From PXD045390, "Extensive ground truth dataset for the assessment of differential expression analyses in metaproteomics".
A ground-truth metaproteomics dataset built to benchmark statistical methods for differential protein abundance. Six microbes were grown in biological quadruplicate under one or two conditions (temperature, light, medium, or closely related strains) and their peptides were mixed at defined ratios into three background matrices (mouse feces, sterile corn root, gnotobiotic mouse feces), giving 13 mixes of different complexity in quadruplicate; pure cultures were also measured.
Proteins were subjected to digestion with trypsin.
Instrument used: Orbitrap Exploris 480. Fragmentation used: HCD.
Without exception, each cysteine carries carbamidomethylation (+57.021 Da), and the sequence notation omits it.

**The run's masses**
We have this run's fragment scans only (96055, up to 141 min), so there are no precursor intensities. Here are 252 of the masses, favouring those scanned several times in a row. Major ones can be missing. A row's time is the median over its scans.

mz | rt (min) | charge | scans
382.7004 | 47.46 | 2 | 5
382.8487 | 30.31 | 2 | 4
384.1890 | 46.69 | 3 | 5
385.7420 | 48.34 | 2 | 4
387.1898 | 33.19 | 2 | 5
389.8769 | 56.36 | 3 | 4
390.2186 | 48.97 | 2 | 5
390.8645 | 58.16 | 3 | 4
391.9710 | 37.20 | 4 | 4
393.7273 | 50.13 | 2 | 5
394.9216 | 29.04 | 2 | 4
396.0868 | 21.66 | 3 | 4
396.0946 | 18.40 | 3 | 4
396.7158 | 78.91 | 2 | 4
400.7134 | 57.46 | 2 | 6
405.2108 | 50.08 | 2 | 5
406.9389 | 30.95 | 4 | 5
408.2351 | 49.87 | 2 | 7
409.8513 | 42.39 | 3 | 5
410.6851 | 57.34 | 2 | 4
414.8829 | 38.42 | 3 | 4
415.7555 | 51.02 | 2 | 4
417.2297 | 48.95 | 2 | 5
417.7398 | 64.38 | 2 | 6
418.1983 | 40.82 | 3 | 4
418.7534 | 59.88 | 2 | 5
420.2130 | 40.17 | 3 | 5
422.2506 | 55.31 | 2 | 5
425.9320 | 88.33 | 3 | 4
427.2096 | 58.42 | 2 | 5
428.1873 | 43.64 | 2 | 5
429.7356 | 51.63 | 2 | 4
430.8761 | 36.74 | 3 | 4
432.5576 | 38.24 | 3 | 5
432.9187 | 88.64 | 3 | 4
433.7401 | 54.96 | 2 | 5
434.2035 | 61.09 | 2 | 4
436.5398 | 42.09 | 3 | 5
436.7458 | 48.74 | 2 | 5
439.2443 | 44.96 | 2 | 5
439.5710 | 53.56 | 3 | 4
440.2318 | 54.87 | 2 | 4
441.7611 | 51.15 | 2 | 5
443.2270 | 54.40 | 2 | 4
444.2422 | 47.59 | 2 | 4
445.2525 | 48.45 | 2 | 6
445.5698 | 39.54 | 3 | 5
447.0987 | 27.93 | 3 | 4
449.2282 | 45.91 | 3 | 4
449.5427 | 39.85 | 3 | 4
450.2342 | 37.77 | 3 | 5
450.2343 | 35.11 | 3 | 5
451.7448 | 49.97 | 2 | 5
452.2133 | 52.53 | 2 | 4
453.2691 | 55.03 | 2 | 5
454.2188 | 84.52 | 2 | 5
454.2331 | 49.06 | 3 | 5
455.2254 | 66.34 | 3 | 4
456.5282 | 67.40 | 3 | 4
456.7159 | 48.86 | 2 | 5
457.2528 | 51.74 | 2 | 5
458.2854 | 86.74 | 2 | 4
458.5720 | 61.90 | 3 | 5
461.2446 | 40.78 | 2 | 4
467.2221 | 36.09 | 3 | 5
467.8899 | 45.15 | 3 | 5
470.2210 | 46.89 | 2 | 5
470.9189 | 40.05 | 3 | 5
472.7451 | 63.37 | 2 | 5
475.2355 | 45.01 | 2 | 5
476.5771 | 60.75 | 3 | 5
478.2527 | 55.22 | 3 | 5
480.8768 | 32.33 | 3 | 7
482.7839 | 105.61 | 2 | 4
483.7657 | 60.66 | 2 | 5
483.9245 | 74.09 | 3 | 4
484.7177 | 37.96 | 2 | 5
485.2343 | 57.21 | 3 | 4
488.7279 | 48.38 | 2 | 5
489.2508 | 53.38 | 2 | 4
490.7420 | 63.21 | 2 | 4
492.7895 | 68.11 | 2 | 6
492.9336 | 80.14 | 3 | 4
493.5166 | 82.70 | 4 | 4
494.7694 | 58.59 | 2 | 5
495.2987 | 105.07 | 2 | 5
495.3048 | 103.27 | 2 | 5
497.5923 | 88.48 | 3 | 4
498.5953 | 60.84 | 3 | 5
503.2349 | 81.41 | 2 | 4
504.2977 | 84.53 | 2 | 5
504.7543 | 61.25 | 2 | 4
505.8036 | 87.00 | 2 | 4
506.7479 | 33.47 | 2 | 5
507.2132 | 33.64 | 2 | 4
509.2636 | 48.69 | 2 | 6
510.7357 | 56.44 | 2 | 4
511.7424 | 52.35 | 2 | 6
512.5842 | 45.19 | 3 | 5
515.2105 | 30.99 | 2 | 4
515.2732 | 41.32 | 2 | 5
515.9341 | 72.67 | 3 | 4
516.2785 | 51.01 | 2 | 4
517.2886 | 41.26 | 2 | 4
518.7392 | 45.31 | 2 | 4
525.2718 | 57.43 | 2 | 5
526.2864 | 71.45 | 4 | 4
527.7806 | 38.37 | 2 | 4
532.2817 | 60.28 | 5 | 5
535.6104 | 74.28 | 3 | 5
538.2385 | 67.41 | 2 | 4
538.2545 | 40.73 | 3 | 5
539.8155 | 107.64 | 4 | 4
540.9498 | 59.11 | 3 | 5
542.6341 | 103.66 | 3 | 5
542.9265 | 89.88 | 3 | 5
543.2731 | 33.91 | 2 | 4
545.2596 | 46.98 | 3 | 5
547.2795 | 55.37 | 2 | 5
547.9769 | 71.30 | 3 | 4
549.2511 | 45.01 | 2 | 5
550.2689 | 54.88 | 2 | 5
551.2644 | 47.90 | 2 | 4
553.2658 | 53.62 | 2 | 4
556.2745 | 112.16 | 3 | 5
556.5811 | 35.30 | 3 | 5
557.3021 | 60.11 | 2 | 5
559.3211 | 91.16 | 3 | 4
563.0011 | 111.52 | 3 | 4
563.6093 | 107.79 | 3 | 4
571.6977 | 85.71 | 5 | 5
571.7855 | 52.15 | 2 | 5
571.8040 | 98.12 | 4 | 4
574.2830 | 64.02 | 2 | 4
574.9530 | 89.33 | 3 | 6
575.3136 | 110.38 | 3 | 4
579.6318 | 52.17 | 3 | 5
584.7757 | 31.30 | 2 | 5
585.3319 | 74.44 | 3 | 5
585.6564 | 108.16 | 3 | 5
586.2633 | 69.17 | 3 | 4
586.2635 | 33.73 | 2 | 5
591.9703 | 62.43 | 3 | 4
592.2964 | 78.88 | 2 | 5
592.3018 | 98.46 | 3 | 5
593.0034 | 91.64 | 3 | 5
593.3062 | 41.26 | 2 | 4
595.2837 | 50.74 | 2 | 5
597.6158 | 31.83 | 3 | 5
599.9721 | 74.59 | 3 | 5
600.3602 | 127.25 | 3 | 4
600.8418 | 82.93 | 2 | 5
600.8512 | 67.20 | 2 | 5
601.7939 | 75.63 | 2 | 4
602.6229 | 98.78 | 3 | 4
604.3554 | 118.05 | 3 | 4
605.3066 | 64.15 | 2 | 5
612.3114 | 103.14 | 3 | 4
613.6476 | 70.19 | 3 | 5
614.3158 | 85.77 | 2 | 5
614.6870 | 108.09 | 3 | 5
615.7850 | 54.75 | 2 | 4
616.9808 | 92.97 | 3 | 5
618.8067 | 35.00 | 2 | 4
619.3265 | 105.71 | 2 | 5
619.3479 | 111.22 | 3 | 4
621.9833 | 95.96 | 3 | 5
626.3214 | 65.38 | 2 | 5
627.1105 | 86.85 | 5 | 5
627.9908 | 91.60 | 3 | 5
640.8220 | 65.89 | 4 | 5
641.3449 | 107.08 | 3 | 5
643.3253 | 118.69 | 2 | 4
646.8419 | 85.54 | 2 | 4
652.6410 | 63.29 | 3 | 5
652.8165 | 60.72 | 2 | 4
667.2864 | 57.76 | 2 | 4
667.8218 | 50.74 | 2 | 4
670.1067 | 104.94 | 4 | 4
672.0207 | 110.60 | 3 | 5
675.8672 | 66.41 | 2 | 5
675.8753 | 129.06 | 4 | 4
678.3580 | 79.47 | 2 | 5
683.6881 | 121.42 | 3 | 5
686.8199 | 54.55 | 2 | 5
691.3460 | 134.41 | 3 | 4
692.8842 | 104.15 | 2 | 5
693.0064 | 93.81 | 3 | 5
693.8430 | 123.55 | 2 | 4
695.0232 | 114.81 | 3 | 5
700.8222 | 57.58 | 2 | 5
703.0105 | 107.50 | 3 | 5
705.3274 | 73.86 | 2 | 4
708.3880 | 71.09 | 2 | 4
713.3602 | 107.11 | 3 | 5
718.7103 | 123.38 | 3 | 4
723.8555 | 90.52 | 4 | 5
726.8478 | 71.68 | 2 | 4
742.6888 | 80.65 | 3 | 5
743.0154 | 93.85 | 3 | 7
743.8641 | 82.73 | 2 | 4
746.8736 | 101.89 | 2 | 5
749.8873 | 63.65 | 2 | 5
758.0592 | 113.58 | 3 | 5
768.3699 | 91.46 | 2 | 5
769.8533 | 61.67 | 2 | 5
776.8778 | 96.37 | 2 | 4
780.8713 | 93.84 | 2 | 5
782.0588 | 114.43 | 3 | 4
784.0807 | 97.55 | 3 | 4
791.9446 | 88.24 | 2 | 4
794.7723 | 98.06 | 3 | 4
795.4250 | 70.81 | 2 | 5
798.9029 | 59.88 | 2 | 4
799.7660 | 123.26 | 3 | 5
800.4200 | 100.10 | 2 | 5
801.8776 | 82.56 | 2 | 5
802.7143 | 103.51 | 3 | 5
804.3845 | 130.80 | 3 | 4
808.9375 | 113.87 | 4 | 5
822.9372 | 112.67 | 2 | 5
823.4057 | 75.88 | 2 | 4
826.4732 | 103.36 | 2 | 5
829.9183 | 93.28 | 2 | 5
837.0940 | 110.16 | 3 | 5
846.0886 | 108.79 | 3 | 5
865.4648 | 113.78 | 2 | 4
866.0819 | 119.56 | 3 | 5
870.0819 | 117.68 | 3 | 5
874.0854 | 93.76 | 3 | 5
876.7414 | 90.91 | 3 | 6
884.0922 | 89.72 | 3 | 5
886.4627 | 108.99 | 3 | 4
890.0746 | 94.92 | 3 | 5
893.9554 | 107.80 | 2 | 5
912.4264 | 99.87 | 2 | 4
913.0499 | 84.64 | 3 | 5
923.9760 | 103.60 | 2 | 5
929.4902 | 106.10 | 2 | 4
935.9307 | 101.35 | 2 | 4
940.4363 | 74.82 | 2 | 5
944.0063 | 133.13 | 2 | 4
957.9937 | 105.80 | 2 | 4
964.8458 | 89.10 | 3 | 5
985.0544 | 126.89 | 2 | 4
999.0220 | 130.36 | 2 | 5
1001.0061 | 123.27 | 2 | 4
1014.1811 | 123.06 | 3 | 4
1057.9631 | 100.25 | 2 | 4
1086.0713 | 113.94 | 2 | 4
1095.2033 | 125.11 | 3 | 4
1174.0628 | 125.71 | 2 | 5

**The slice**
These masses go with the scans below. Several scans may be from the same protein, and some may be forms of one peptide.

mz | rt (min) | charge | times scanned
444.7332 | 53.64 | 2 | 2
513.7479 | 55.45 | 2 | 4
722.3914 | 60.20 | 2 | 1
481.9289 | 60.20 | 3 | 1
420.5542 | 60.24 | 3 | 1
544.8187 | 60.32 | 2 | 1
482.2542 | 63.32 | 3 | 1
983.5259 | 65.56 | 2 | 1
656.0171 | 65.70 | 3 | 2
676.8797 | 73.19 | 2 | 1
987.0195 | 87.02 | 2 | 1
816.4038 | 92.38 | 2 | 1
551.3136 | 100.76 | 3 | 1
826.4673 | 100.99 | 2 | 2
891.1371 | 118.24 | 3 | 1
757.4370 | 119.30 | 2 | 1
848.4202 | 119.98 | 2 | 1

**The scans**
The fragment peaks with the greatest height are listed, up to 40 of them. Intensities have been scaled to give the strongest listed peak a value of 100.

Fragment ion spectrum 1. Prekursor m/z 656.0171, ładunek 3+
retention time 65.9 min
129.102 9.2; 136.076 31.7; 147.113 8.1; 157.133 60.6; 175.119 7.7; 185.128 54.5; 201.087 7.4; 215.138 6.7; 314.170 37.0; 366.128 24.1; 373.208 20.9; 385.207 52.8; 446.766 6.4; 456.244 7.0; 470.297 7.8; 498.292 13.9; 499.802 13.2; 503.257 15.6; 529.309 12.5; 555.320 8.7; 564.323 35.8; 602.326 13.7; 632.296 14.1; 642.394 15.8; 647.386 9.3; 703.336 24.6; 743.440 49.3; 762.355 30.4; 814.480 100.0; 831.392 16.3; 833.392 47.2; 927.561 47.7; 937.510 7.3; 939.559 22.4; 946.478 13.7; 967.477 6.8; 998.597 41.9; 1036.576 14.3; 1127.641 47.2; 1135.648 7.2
Peptide call: GSPESRPLLVVQAEGSPSR
Match confidence: good
Competing matches: nothing close
Explained peaks: y7+ at 703.336, y8+ at 831.392, y5+ at 503.257, b10+ at 1036.576, y6+ at 632.296, y1+ at 175.119, b9+ at 937.510, b11+ at 1135.648
Apparently also in the isolation window: AIEALATLRPEK, 2+, precursor 656.39. Ions: y1+ at 147.113, b2+ at 185.128, b3+ at 314.170, y3+ at 373.208, b4+ at 385.207, b5+ at 498.292, y4+ at 529.309, y5+ at 642.394, y6+ at 743.440, y7+ at 814.480, y8+ at 927.561, b9+ at 939.559, y9+ at 998.597, y10+ at 1127.641

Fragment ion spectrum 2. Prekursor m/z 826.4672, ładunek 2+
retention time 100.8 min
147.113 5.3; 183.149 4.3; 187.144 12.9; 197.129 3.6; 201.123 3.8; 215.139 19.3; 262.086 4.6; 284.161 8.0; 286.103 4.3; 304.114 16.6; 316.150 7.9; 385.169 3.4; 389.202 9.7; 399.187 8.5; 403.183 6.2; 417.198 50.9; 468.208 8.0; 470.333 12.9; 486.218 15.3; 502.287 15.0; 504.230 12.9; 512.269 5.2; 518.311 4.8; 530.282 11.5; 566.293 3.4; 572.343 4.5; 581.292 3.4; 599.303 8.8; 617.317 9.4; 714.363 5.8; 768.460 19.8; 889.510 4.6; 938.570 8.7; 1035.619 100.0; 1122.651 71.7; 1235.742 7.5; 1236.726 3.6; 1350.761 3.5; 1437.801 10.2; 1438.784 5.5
Peptide call: ITSDISPIGPSNPLLK
Match confidence: firm
Competing matches: nothing close
Explained peaks: y10+ at 1035.619, y11+ at 1122.651, b4+ at 417.198, y7+ at 768.460, b2+ at 215.139, int(TSD) at 304.114, a5+ at 502.287, a2+ at 187.144, y4+ at 470.333, b5+ at 530.282, y14+ at 1437.801, a4+ at 389.202, b6+ at 617.317, b6-H2O+ at 599.303, y9+ at 938.570, b4-H2O+ at 399.187, b3-H2O+ at 284.161, int(SDI) at 316.150, y12+ at 1235.742, int(SDIS) at 403.183, b7+ at 714.363, y1+ at 147.113, b5-H2O+ at 512.269, y10++ at 518.311, int(TSD-H2O) at 286.103, int(IS) at 201.123, b2-H2O+ at 197.129, y13+ at 1350.761, int(PIGPSN) at 566.293

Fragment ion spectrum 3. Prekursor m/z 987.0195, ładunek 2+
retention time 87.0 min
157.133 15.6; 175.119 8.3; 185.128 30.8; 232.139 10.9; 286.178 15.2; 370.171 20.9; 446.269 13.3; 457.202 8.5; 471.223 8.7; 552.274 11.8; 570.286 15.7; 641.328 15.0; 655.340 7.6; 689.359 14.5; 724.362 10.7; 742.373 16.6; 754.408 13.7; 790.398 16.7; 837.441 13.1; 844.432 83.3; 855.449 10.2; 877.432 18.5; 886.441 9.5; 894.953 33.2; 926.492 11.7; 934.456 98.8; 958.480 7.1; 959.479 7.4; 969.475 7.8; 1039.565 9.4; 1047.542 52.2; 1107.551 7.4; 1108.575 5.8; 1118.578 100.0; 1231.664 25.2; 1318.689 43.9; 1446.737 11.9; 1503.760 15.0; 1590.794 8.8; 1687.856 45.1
Peptide call: AITPSGQSIALGSTGADTLGR
Match confidence: firm
Competing matches: nothing close
Explained peaks: y12+ at 1118.578, y10+ at 934.456, y18++ at 844.432, y11+ at 1047.542, y18+ at 1687.856, y14+ at 1318.689, y19++ at 894.953, b2+ at 185.128, y13+ at 1231.664, int(PSGQ) at 370.171, y9+ at 877.432, y8+ at 790.398, b8+ at 742.373, int(PSGQSI) at 570.286, a2+ at 157.133, b3+ at 286.178, y16+ at 1503.760, y7+ at 689.359, y4+ at 446.269, b9-H2O+ at 837.441, y15+ at 1446.737, b10+ at 926.492, y2+ at 232.139, b8-H2O+ at 724.362, b9+ at 855.449, y19-NH3++ at 886.441, b11+ at 1039.565, y17+ at 1590.794, int(PSGQS) at 457.202, y1+ at 175.119, b7+ at 655.340

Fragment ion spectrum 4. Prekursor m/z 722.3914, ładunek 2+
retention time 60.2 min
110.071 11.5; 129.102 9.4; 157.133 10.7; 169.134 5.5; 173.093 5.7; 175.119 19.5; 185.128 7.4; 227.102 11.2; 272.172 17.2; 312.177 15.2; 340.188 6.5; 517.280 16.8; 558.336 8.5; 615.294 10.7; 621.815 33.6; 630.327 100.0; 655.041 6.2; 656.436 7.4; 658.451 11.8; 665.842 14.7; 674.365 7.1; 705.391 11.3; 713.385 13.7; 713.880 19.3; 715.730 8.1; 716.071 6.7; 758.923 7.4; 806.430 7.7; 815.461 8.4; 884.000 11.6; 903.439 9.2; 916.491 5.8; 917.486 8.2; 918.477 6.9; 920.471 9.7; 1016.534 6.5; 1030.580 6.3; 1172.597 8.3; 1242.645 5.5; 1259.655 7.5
Peptide call: LAPELNSFSGRPR
Match confidence: firm
Competing matches: nothing close
Explained peaks: y11++ at 630.327, y11-NH3++ at 621.815, y1+ at 175.119, p-NH3++ at 713.880, y2+ at 272.172, y9++ at 517.280, y12++ at 665.842, p-H2O++ at 713.385, int(PE) at 227.102, a2+ at 157.133, y8+ at 920.471, y8-NH3+ at 903.439, b11+ at 1172.597, y7+ at 806.430, y11+ at 1259.655, b2+ at 185.128, y9-NH3+ at 1016.534, int(PEL) at 340.188

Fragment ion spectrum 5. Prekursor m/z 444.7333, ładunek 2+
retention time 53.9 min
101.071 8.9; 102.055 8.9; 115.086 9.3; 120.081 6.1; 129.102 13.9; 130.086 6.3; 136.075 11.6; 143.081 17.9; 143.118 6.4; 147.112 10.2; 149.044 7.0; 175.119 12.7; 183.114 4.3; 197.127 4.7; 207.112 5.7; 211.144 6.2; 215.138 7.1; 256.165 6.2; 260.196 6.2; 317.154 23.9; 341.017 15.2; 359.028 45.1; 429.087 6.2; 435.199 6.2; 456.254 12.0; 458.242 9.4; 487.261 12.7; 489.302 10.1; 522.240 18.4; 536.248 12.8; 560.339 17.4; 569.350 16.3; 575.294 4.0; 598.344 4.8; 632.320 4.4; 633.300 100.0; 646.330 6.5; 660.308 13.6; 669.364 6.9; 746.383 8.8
Peptide call: AALPTMER
Match confidence: good
Competing matches: nothing close
Explained peaks: y5+ at 633.300, y5++ at 317.154, b2+ at 143.081, y4+ at 536.248, y1+ at 175.119, a2+ at 115.086, imm(E) at 102.055, y6+ at 746.383, b3+ at 256.165, y3+ at 435.199

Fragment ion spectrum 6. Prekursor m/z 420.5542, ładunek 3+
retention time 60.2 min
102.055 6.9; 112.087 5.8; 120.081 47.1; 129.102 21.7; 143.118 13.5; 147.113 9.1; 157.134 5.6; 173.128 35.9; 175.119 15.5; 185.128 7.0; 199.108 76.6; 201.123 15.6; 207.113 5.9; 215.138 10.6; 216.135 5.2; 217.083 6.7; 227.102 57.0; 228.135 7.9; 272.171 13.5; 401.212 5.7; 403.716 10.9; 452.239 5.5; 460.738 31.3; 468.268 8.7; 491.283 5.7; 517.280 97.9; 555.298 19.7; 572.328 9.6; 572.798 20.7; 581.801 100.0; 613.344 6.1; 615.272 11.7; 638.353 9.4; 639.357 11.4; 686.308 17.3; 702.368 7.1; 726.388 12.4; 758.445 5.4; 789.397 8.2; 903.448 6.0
Compared with scan 4, this peptide measures about 184.13 Da lighter. Recurring here: that scan's y1+, y2+ and y9++.
Peptide call: PELNSFSGRPR
Match confidence: firm
Competing matches: nothing close
Explained peaks: y10++ at 581.801, y9++ at 517.280, a2+ at 199.108, b2+ at 227.102, imm(F) at 120.081, y8++ at 460.738, y10-H2O++ at 572.798, y5-NH3+ at 555.298, y1+ at 175.119, y2+ at 272.171, y7++ at 403.716, y5+ at 572.328, y4-NH3+ at 468.268, y7-NH3+ at 789.397, int(LN) at 228.135, y6-NH3+ at 702.368, imm(E) at 102.055, y8-NH3+ at 903.448, imm(R-NH3) at 112.087

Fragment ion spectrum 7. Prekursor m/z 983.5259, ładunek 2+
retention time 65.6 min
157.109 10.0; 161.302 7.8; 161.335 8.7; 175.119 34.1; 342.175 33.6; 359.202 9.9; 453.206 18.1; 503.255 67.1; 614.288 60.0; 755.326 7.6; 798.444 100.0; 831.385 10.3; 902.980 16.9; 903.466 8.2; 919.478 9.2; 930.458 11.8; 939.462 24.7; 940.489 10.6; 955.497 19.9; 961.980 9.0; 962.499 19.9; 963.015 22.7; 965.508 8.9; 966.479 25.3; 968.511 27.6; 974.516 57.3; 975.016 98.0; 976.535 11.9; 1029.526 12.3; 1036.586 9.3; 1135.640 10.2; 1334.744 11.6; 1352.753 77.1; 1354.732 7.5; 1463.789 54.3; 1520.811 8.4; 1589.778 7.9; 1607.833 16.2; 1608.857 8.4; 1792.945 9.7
Same neutral mass as scan 1, in a different charge state and at about the same time. Shared peaks include scan 1's b10+, b11+, y1+, y5+ and y8+.
Peptide call: GSPESRPLLVVQAEGSPSR
Match confidence: firm
Competing matches: nothing close
Explained peaks: y15++ at 798.444, p-NH3++ at 975.016, y13+ at 1352.753, y5+ at 503.255, b6+ at 614.288, p-H2O++ at 974.516, b14+ at 1463.789, y1+ at 175.119, y3-NH3+ at 342.175, y17-NH3++ at 902.980, b16+ at 1607.833, y10+ at 1029.526, y9+ at 930.458, b13+ at 1334.744, y8+ at 831.385, b11+ at 1135.640, y1-H2O+ at 157.109, y3+ at 359.202, b10+ at 1036.586, b15+ at 1520.811

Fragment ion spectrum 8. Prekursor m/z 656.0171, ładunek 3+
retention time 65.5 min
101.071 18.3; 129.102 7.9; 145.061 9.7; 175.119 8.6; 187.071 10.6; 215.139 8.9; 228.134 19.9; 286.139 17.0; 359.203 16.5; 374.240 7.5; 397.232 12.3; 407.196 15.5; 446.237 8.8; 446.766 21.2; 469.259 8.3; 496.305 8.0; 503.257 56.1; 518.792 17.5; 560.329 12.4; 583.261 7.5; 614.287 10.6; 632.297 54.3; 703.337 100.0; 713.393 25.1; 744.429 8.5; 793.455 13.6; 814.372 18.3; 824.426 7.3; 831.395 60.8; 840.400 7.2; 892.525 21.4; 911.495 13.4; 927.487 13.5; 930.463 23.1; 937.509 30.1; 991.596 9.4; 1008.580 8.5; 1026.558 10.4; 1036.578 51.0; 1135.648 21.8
Same precursor as scan 1 and at about the same time. Recurring here: that scan's b9+, b10+, b11+, y1+, y5+, y6+, y7+ and y8+.
Peptide call: GSPESRPLLVVQAEGSPSR
Match confidence: firm
Competing matches: nothing close
Explained peaks: y7+ at 703.337, y8+ at 831.395, y5+ at 503.257, y6+ at 632.297, b10+ at 1036.578, b9+ at 937.509, y9+ at 930.463, b11+ at 1135.648, int(VQ) at 228.134, imm(Q) at 101.071, y8-NH3+ at 814.372, b10++ at 518.792, y3+ at 359.203, y8-H2O++ at 407.196, y17++ at 911.495, b6+ at 614.287, b2+ at 145.061, y4+ at 446.237, y1+ at 175.119, a10+ at 1008.580, b9++ at 469.259, b8+ at 824.426
Apparently also in the isolation window: DAVVDVPQAAAQK, 2+, precursor 656.35. Ions: b2+ at 187.071, b3+ at 286.139, y7+ at 713.393, y9+ at 927.487, y10+ at 1026.558

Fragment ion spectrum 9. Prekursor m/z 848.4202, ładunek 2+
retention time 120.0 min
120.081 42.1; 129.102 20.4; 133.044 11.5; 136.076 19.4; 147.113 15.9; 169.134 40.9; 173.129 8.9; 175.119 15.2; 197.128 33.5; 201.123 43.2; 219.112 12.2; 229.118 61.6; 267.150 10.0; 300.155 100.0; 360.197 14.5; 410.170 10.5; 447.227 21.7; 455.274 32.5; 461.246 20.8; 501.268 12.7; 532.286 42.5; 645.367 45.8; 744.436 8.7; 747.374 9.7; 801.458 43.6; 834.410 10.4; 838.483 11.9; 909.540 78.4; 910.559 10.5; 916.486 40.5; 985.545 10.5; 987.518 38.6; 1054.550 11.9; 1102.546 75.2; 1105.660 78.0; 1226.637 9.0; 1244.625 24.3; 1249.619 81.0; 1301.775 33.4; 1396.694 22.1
Peptide call: DLAFFDADGVIATGQR
Match confidence: firm
Competing matches: nothing close
Explained peaks: b3+ at 300.155, y12+ at 1249.619, y11+ at 1102.546, b2+ at 229.118, y6+ at 645.367, y8+ at 801.458, a2+ at 201.123, y5+ at 532.286, imm(F) at 120.081, y9+ at 916.486, y10+ at 987.518, y13+ at 1396.694, b4+ at 447.227, y4+ at 461.246, y1+ at 175.119, y3+ at 360.197, int(AF) at 219.112, int(FFD) at 410.170, y7+ at 744.436

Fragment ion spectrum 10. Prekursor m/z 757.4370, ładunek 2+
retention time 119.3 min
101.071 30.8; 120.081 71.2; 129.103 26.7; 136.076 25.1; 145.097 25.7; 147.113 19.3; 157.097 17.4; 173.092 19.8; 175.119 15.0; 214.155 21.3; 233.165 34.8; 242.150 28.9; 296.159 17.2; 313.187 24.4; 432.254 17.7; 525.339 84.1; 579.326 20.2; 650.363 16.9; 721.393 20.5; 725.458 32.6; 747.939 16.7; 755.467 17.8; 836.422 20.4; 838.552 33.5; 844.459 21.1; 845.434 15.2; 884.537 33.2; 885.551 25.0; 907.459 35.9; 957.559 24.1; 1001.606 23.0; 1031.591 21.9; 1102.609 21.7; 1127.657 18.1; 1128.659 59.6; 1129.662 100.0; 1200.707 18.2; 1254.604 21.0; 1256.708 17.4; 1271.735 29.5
Peptide call: GVLDQYLSLPPAIK
Match confidence: good
Competing matches: nothing close
Explained peaks: y10+ at 1129.662, y5+ at 525.339, y7+ at 725.458, imm(Q) at 101.071, a2+ at 129.103, imm(Y) at 136.076, y9+ at 1001.606, y1+ at 147.113, b2+ at 157.097
Apparently also in the isolation window: TASDVLLGEFTEDKVPDQAVADAAFAVSR, 4+, precursor 756.38. Ions: b2+ at 173.092, y1+ at 175.119, y4+ at 432.254, y5+ at 579.326, y6+ at 650.363, y8+ at 836.422

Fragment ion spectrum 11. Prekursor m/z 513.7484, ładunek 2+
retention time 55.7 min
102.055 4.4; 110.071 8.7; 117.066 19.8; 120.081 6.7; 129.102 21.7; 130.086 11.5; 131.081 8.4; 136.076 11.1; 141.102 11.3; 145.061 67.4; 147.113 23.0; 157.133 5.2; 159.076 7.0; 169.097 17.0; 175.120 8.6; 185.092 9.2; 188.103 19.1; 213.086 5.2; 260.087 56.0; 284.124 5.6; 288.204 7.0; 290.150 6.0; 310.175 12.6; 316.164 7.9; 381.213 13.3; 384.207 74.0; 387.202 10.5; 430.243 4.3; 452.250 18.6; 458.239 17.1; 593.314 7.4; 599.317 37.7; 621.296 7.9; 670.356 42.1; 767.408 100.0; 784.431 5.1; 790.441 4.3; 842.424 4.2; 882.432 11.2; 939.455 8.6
Peptide call: SGDPAFAAYK
Match confidence: firm
Competing matches: nothing close
Explained peaks: y7+ at 767.408, y7++ at 384.207, b2+ at 145.061, b3+ at 260.087, y6+ at 670.356, y5+ at 599.317, y1+ at 147.113, y1-H2O+ at 129.102, a2+ at 117.066, y4+ at 452.250, int(PAFAA) at 458.239, int(PA) at 169.097, y3+ at 381.213, y2+ at 310.175, y1-NH3+ at 130.086, int(PA-CO) at 141.102, y8+ at 882.432, imm(Y) at 136.076, int(PAFA) at 387.202, int(DP-CO) at 185.092, y9+ at 939.455, int(PAF) at 316.164, imm(F) at 120.081, int(AFA) at 290.150, int(DPA) at 284.124, int(DP) at 213.086

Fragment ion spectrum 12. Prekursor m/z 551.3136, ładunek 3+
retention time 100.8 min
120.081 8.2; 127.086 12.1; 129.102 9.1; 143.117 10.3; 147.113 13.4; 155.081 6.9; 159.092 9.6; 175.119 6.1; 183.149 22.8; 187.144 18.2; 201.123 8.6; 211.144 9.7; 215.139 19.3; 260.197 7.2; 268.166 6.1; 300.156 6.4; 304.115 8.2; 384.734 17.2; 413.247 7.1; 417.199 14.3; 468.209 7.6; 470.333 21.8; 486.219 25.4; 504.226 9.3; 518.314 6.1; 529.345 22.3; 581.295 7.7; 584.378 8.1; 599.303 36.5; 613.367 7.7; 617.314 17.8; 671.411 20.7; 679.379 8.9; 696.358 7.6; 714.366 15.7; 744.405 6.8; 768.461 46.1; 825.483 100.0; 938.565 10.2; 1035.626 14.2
The same neutral mass as scan 2, in a different charge state and at about the same time. Shared peaks include that scan's b6+, b7+, y1+, y4+, y7+, y9+, y10+ and y10++.
Peptide call: ITSDISPIGPSNPLLK
Match confidence: firm
Competing matches: nothing close
Explained peaks: y8+ at 825.483, y7+ at 768.461, b6-H2O+ at 599.303, int(PI-CO) at 183.149, y4+ at 470.333, y6+ at 671.411, b2+ at 215.139, y3++ at 187.144, b6+ at 617.314, y7++ at 384.734, b7+ at 714.366, b4+ at 417.199, y10+ at 1035.626, y1+ at 147.113, int(GP-CO) at 127.086, y9+ at 938.565, int(PI) at 211.144, y1-H2O+ at 129.102, int(IS) at 201.123, int(TSD) at 304.115, y5+ at 584.378, b7-H2O+ at 696.358, y2+ at 260.197, y8++ at 413.247, int(GP) at 155.081, int(PIG) at 268.166, y10++ at 518.314

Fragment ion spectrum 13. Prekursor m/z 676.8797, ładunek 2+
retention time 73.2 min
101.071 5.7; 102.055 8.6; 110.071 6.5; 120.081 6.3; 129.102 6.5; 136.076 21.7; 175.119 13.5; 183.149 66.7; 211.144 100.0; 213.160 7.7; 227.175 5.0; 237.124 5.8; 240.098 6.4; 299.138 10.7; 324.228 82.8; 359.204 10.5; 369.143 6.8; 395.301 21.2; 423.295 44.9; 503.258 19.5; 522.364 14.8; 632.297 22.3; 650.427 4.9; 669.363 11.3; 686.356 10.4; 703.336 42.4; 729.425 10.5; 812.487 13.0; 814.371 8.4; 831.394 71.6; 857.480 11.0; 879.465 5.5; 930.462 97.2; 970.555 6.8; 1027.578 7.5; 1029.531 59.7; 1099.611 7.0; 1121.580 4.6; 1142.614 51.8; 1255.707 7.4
Compared with scan 1, the neutral mass is about 613.28 Da lighter. Recurring here: scan 1's y1+, y5+, y6+, y7+ and y8+. Moved by the same mass: that scan's b9+ to 324.228 (b3+ here), b10+ to 423.295 (b4+ here), b11+ to 522.364 (b5+ here).
Peptide call: PLLVVQAEGSPSR
Match confidence: firm
Competing matches: nothing close
Explained peaks: b2+ at 211.144, y9+ at 930.462, b3+ at 324.228, y8+ at 831.394, a2+ at 183.149, y10+ at 1029.531, y11+ at 1142.614, b4+ at 423.295, y7+ at 703.336, y6+ at 632.297, a4+ at 395.301, y5+ at 503.258, b5+ at 522.364, y1+ at 175.119, y3+ at 359.204, imm(E) at 102.055, y8-NH3+ at 814.371, int(LV) at 213.160, y12+ at 1255.707, imm(Q) at 101.071, int(LL) at 227.175, b6+ at 650.427

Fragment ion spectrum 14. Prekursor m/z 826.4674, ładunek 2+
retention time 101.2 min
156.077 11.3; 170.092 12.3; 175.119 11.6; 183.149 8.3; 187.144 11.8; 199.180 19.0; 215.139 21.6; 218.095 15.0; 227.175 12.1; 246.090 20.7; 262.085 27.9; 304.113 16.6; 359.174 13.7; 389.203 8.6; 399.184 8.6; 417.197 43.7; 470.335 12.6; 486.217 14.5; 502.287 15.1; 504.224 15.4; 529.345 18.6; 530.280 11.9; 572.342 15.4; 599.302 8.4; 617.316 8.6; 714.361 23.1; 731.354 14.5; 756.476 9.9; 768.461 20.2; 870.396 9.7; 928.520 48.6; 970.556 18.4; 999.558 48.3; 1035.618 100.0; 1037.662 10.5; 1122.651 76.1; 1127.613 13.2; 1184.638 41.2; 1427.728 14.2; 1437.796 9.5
The same precursor as scan 2 and at about the same time. The peaks in common include that scan's b5+, b6+, b7+, y4+, y7+, y10+, y11+ and y14+.
Peptide call: ITSDISPIGPSNPLLK
Match confidence: good
Competing matches: nothing close
Explained peaks: y10+ at 1035.618, y11+ at 1122.651, b4+ at 417.197, b7+ at 714.361, b2+ at 215.139, y7+ at 768.461, int(TSD) at 304.113, a5+ at 502.287, y4+ at 470.335, b5+ at 530.280, a2+ at 187.144, y14+ at 1437.796, b4-H2O+ at 399.184, a4+ at 389.203, b6+ at 617.316, b6-H2O+ at 599.302
Apparently also in the isolation window: LLDQGQAGDNIGALIR, 2+, precursor 827.45. Ions: y1+ at 175.119, b2+ at 227.175, y5+ at 529.345, y7+ at 756.476, y9+ at 928.520, y10+ at 999.558, y11+ at 1127.613, y12+ at 1184.638, y14+ at 1427.728

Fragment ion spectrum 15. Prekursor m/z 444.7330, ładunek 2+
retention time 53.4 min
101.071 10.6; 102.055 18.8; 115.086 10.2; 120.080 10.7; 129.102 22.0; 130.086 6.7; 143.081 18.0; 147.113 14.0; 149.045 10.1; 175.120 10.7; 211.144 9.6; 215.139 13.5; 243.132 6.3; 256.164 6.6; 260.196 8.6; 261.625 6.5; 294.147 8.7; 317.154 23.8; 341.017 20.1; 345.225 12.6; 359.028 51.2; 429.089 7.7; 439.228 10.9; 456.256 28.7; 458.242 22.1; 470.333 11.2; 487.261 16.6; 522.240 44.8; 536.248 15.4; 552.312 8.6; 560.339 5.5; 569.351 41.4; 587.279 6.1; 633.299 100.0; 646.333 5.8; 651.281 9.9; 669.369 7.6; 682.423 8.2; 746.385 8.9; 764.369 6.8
The same precursor as scan 5 and at about the same time. Shared peaks include scan 5's b2+, b3+, y1+, y4+, y5+, y5++ and y6+.
Peptide call: AALPTMER
Match confidence: fair
Competing matches: nothing close
Explained peaks: y5+ at 633.299, y5++ at 317.154, imm(E) at 102.055, b2+ at 143.081, y4+ at 536.248, y1+ at 175.120, a2+ at 115.086, y6+ at 746.385, b3+ at 256.164
Apparently also in the isolation window: KAGAQLLEPMM[+15.9949]K, 3+, precursor 444.90. Ions: y1+ at 147.113, y2+ at 294.147, b5+ at 456.256, y4+ at 522.240, y5+ at 651.281, b7+ at 682.423, y6+ at 764.369

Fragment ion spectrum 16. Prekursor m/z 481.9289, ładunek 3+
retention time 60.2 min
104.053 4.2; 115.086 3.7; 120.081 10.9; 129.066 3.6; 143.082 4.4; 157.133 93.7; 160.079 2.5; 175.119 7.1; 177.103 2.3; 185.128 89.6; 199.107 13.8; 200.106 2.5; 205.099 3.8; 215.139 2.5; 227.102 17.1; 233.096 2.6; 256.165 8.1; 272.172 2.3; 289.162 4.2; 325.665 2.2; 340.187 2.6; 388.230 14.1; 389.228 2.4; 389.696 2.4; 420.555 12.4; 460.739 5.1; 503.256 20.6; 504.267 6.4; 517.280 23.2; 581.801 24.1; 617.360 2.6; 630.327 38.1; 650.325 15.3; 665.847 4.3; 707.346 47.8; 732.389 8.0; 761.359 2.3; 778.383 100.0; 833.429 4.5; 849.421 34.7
The same neutral mass as scan 4, at another charge and at about the same time. Shared peaks include scan 4's b2+, y1+, y2+, y9++, y11++ and y12++.
Peptide call: LAPELNSFSGRPR
Match confidence: firm
Competing matches: nothing close
Explained peaks: a2+ at 157.133, b2+ at 185.128, y11++ at 630.327, y10++ at 581.801, y9++ at 517.280, int(PE) at 227.102, int(PE-CO) at 199.107, y11+++ at 420.555, imm(F) at 120.081, y1+ at 175.119, y8++ at 460.739, y12++ at 665.847, int(PEL) at 340.187, y2+ at 272.172
Apparently also in the isolation window: LAAGFDVNR, 2+, precursor 481.76. Ions: b3+ at 256.165, y2+ at 289.162, y3+ at 388.230, y4+ at 503.256, y5+ at 650.325, y6+ at 707.346, y7+ at 778.383, y8+ at 849.421

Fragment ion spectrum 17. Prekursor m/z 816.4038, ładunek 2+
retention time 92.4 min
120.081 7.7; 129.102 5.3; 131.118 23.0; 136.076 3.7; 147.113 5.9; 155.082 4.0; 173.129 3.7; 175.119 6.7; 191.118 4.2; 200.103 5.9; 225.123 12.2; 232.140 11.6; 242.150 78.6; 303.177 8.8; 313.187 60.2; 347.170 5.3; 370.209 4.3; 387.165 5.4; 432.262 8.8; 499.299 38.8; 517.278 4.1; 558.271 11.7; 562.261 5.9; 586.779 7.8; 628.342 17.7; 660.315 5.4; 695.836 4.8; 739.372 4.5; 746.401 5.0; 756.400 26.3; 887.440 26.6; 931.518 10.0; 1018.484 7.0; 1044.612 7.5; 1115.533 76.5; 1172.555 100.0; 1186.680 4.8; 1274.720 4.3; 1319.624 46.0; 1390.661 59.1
Peptide call: LQAFGPMMQEPVAGR
Match confidence: firm
Competing matches: nothing close
Explained peaks: y11+ at 1172.555, b2+ at 242.150, y10+ at 1115.533, b3+ at 313.187, y13+ at 1390.661, y12+ at 1319.624, y5+ at 499.299, y8+ at 887.440, y7+ at 756.400, y6+ at 628.342, b2-NH3+ at 225.123, y10++ at 558.271, y2+ at 232.140, y3+ at 303.177, y11++ at 586.779, imm(F) at 120.081, y9+ at 1018.484, y1+ at 175.119, int(QA) at 200.103, y12++ at 660.315, int(QAF) at 347.170, y13++ at 695.836, y7-NH3+ at 739.372, b5+ at 517.278, int(GP) at 155.082

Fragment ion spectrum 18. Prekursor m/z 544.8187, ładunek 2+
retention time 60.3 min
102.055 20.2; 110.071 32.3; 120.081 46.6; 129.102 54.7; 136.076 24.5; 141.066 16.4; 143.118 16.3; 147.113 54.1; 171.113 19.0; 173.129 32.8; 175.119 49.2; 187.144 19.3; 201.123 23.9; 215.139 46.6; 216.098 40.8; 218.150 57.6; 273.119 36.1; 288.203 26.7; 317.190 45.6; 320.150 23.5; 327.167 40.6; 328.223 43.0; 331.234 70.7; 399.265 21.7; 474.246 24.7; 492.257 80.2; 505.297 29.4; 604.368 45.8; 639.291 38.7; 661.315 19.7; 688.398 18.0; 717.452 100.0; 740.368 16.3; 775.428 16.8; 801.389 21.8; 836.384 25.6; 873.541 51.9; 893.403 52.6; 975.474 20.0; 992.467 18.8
Peptide call: TNGVIVASSLK
Match confidence: firm
Competing matches: nothing close
Explained peaks: y7+ at 717.452, y1-H2O+ at 129.102, y1+ at 147.113, y9+ at 873.541, y6+ at 604.368, b2+ at 216.098, b3+ at 273.119, y5+ at 505.297
Apparently also in the isolation window: HGPSIM[+15.9949]VGGTEESWK, 3+, precursor 544.25. Ions: b5+ at 492.257, b6+ at 639.291, y7+ at 836.384, y8+ at 893.403, y9+ at 992.467

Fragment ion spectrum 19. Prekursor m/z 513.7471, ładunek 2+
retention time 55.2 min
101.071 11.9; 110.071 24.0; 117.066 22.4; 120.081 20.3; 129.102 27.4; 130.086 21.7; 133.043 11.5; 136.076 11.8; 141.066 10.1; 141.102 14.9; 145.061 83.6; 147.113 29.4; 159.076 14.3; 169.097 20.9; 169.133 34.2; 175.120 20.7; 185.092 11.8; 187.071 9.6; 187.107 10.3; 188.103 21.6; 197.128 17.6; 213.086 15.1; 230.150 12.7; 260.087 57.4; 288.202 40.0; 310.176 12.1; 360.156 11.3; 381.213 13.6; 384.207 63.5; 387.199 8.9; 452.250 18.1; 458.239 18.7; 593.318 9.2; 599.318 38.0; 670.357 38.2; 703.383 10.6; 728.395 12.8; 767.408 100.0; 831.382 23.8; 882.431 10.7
The same precursor as scan 11 and at about the same time. The peaks in common include scan 11's y2+, y3+, y4+, y5+, y6+, y7+, y7++ and y8+.
Peptide call: SGDPAFAAYK
Match confidence: firm
Competing matches: nothing close
Explained peaks: y7+ at 767.408, b2+ at 145.061, y7++ at 384.207, b3+ at 260.087, y6+ at 670.357, y5+ at 599.318, y1+ at 147.113, y1-H2O+ at 129.102, a2+ at 117.066, y1-NH3+ at 130.086, int(PA) at 169.097, imm(F) at 120.081, int(PAFAA) at 458.239, y4+ at 452.250, int(DP) at 213.086, int(PA-CO) at 141.102, y3+ at 381.213, y2+ at 310.176, int(DP-CO) at 185.092, imm(Y) at 136.076, y8+ at 882.431, int(PAFA) at 387.199

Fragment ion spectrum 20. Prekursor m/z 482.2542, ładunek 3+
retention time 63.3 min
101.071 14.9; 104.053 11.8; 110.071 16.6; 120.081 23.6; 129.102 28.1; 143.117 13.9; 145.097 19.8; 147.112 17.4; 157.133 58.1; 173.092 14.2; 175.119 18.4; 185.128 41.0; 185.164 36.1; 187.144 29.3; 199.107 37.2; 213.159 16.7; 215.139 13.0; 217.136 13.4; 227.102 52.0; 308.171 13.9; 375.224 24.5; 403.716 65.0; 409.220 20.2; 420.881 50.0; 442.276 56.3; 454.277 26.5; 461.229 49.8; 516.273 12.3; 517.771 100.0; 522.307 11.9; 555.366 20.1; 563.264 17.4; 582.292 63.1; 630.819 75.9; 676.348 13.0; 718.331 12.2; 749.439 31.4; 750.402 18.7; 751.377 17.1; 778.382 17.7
Against scan 4, the neutral mass is about 0.97 Da heavier. Recurring here: scan 4's b2+ and y1+. Shifted by that mass, divided by the ion's charge: that scan's y9++ to 517.771, y11++ to 630.819.
Peptide call: LAPELN[+0.9840]SFSGRPR
Match confidence: firm
Competing matches: nothing close
Explained peaks: y9++ at 517.771, y11++ at 630.819, y7++ at 403.716, y10++ at 582.292, a2+ at 157.133, int(PE) at 227.102, y11+++ at 420.881, y8++ at 461.229, b2+ at 185.128, int(PE-CO) at 199.107, imm(F) at 120.081, y1+ at 175.119

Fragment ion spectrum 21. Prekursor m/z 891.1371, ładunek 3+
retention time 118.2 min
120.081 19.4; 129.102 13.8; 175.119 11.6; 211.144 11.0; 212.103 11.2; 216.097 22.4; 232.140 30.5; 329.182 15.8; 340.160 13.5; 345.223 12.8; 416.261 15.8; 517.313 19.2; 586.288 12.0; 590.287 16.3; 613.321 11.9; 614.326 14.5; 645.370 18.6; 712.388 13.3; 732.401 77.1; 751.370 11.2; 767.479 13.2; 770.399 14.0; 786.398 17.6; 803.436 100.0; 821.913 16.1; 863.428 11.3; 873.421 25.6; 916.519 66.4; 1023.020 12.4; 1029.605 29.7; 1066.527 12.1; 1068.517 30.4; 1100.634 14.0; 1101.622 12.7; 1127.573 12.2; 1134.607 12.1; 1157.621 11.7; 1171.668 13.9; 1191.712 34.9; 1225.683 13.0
Peptide call: TNLADAALDKNPEFAALLASQTALGR
Match confidence: firm
Competing matches: nothing close
Explained peaks: y8+ at 803.436, y7+ at 732.401, y9+ at 916.519, y2+ at 232.140, y10+ at 1029.605, b2+ at 216.097, imm(F) at 120.081, y5+ at 517.313, y6+ at 645.370, b15++ at 786.398, b16++ at 821.913, y4+ at 416.261, b3+ at 329.182, b8+ at 770.399, y11+ at 1100.634, y12+ at 1171.668, y3+ at 345.223, b11+ at 1127.573, b6+ at 586.288, y1+ at 175.119, int(NP) at 212.103

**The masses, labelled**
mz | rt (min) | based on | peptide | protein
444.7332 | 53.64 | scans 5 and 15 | AALPTMER | Conserved hypothetical exported protein (Q1MG26)
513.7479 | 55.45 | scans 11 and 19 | SGDPAFAAYK | Conserved hypothetical exported protein (Q1MG26)
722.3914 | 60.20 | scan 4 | LAPELNSFSGRPR | Conserved hypothetical exported protein (Q1MG26)
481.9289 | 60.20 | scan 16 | LAPELNSFSGRPR | Conserved hypothetical exported protein (Q1MG26)
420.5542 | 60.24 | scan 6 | PELNSFSGRPR | Conserved hypothetical exported protein (Q1MG26)
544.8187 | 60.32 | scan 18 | TNGVIVASSLK | Conserved hypothetical BtpA-family protein (Q1M950)
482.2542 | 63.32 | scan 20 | LAPELN[+0.9840]SFSGRPR | Conserved hypothetical exported protein (Q1MG26)
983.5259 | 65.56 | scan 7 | GSPESRPLLVVQAEGSPSR | Conserved hypothetical exported protein (Q1MG26)
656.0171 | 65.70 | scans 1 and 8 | GSPESRPLLVVQAEGSPSR | Conserved hypothetical exported protein (Q1MG26)
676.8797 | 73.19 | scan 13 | PLLVVQAEGSPSR | Conserved hypothetical exported protein (Q1MG26)
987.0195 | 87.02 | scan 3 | AITPSGQSIALGSTGADTLGR | trbLp7
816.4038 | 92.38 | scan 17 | LQAFGPMMQEPVAGR | Conserved hypothetical exported protein (Q1MG26)
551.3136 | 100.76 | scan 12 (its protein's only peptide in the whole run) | ITSDISPIGPSNPLLK | cbdB (rests on one peptide)
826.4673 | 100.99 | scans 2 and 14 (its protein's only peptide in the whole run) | ITSDISPIGPSNPLLK | cbdB (rests on one peptide)
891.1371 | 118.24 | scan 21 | TNLADAALDKNPEFAALLASQTALGR | Oxidoreductase (Q1MBK8)
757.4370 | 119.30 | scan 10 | GVLDQYLSLPPAIK | trbLp7
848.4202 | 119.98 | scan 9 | DLAFFDADGVIATGQR | Conserved hypothetical BtpA-family protein (Q1M950)

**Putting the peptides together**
- Scans 1, 4, 5, 6, 7, 8, 11, 13, 16, 17, 19 and 20: 7 peptides of Conserved hypothetical exported protein (RL2609, Q1MG26, Rhizobium johnstonii). These scans cover residues 34-41, 53-75 and 82-115 of its 131 residues. Scan 15 may belong here too.
- Scans 3 and 10: 2 peptides of Conjugative DNA transfer protein (trbLp7, Q1M9N3, Rhizobium johnstonii). These scans cover residues 341-361 and 426-439 of its 457 residues.
- Scans 9 and 18: 2 peptides of Conserved hypothetical BtpA-family protein (pRL90220, Q1M950, Rhizobium johnstonii). These scans cover residues 189-204 and 243-253 of its 280 residues.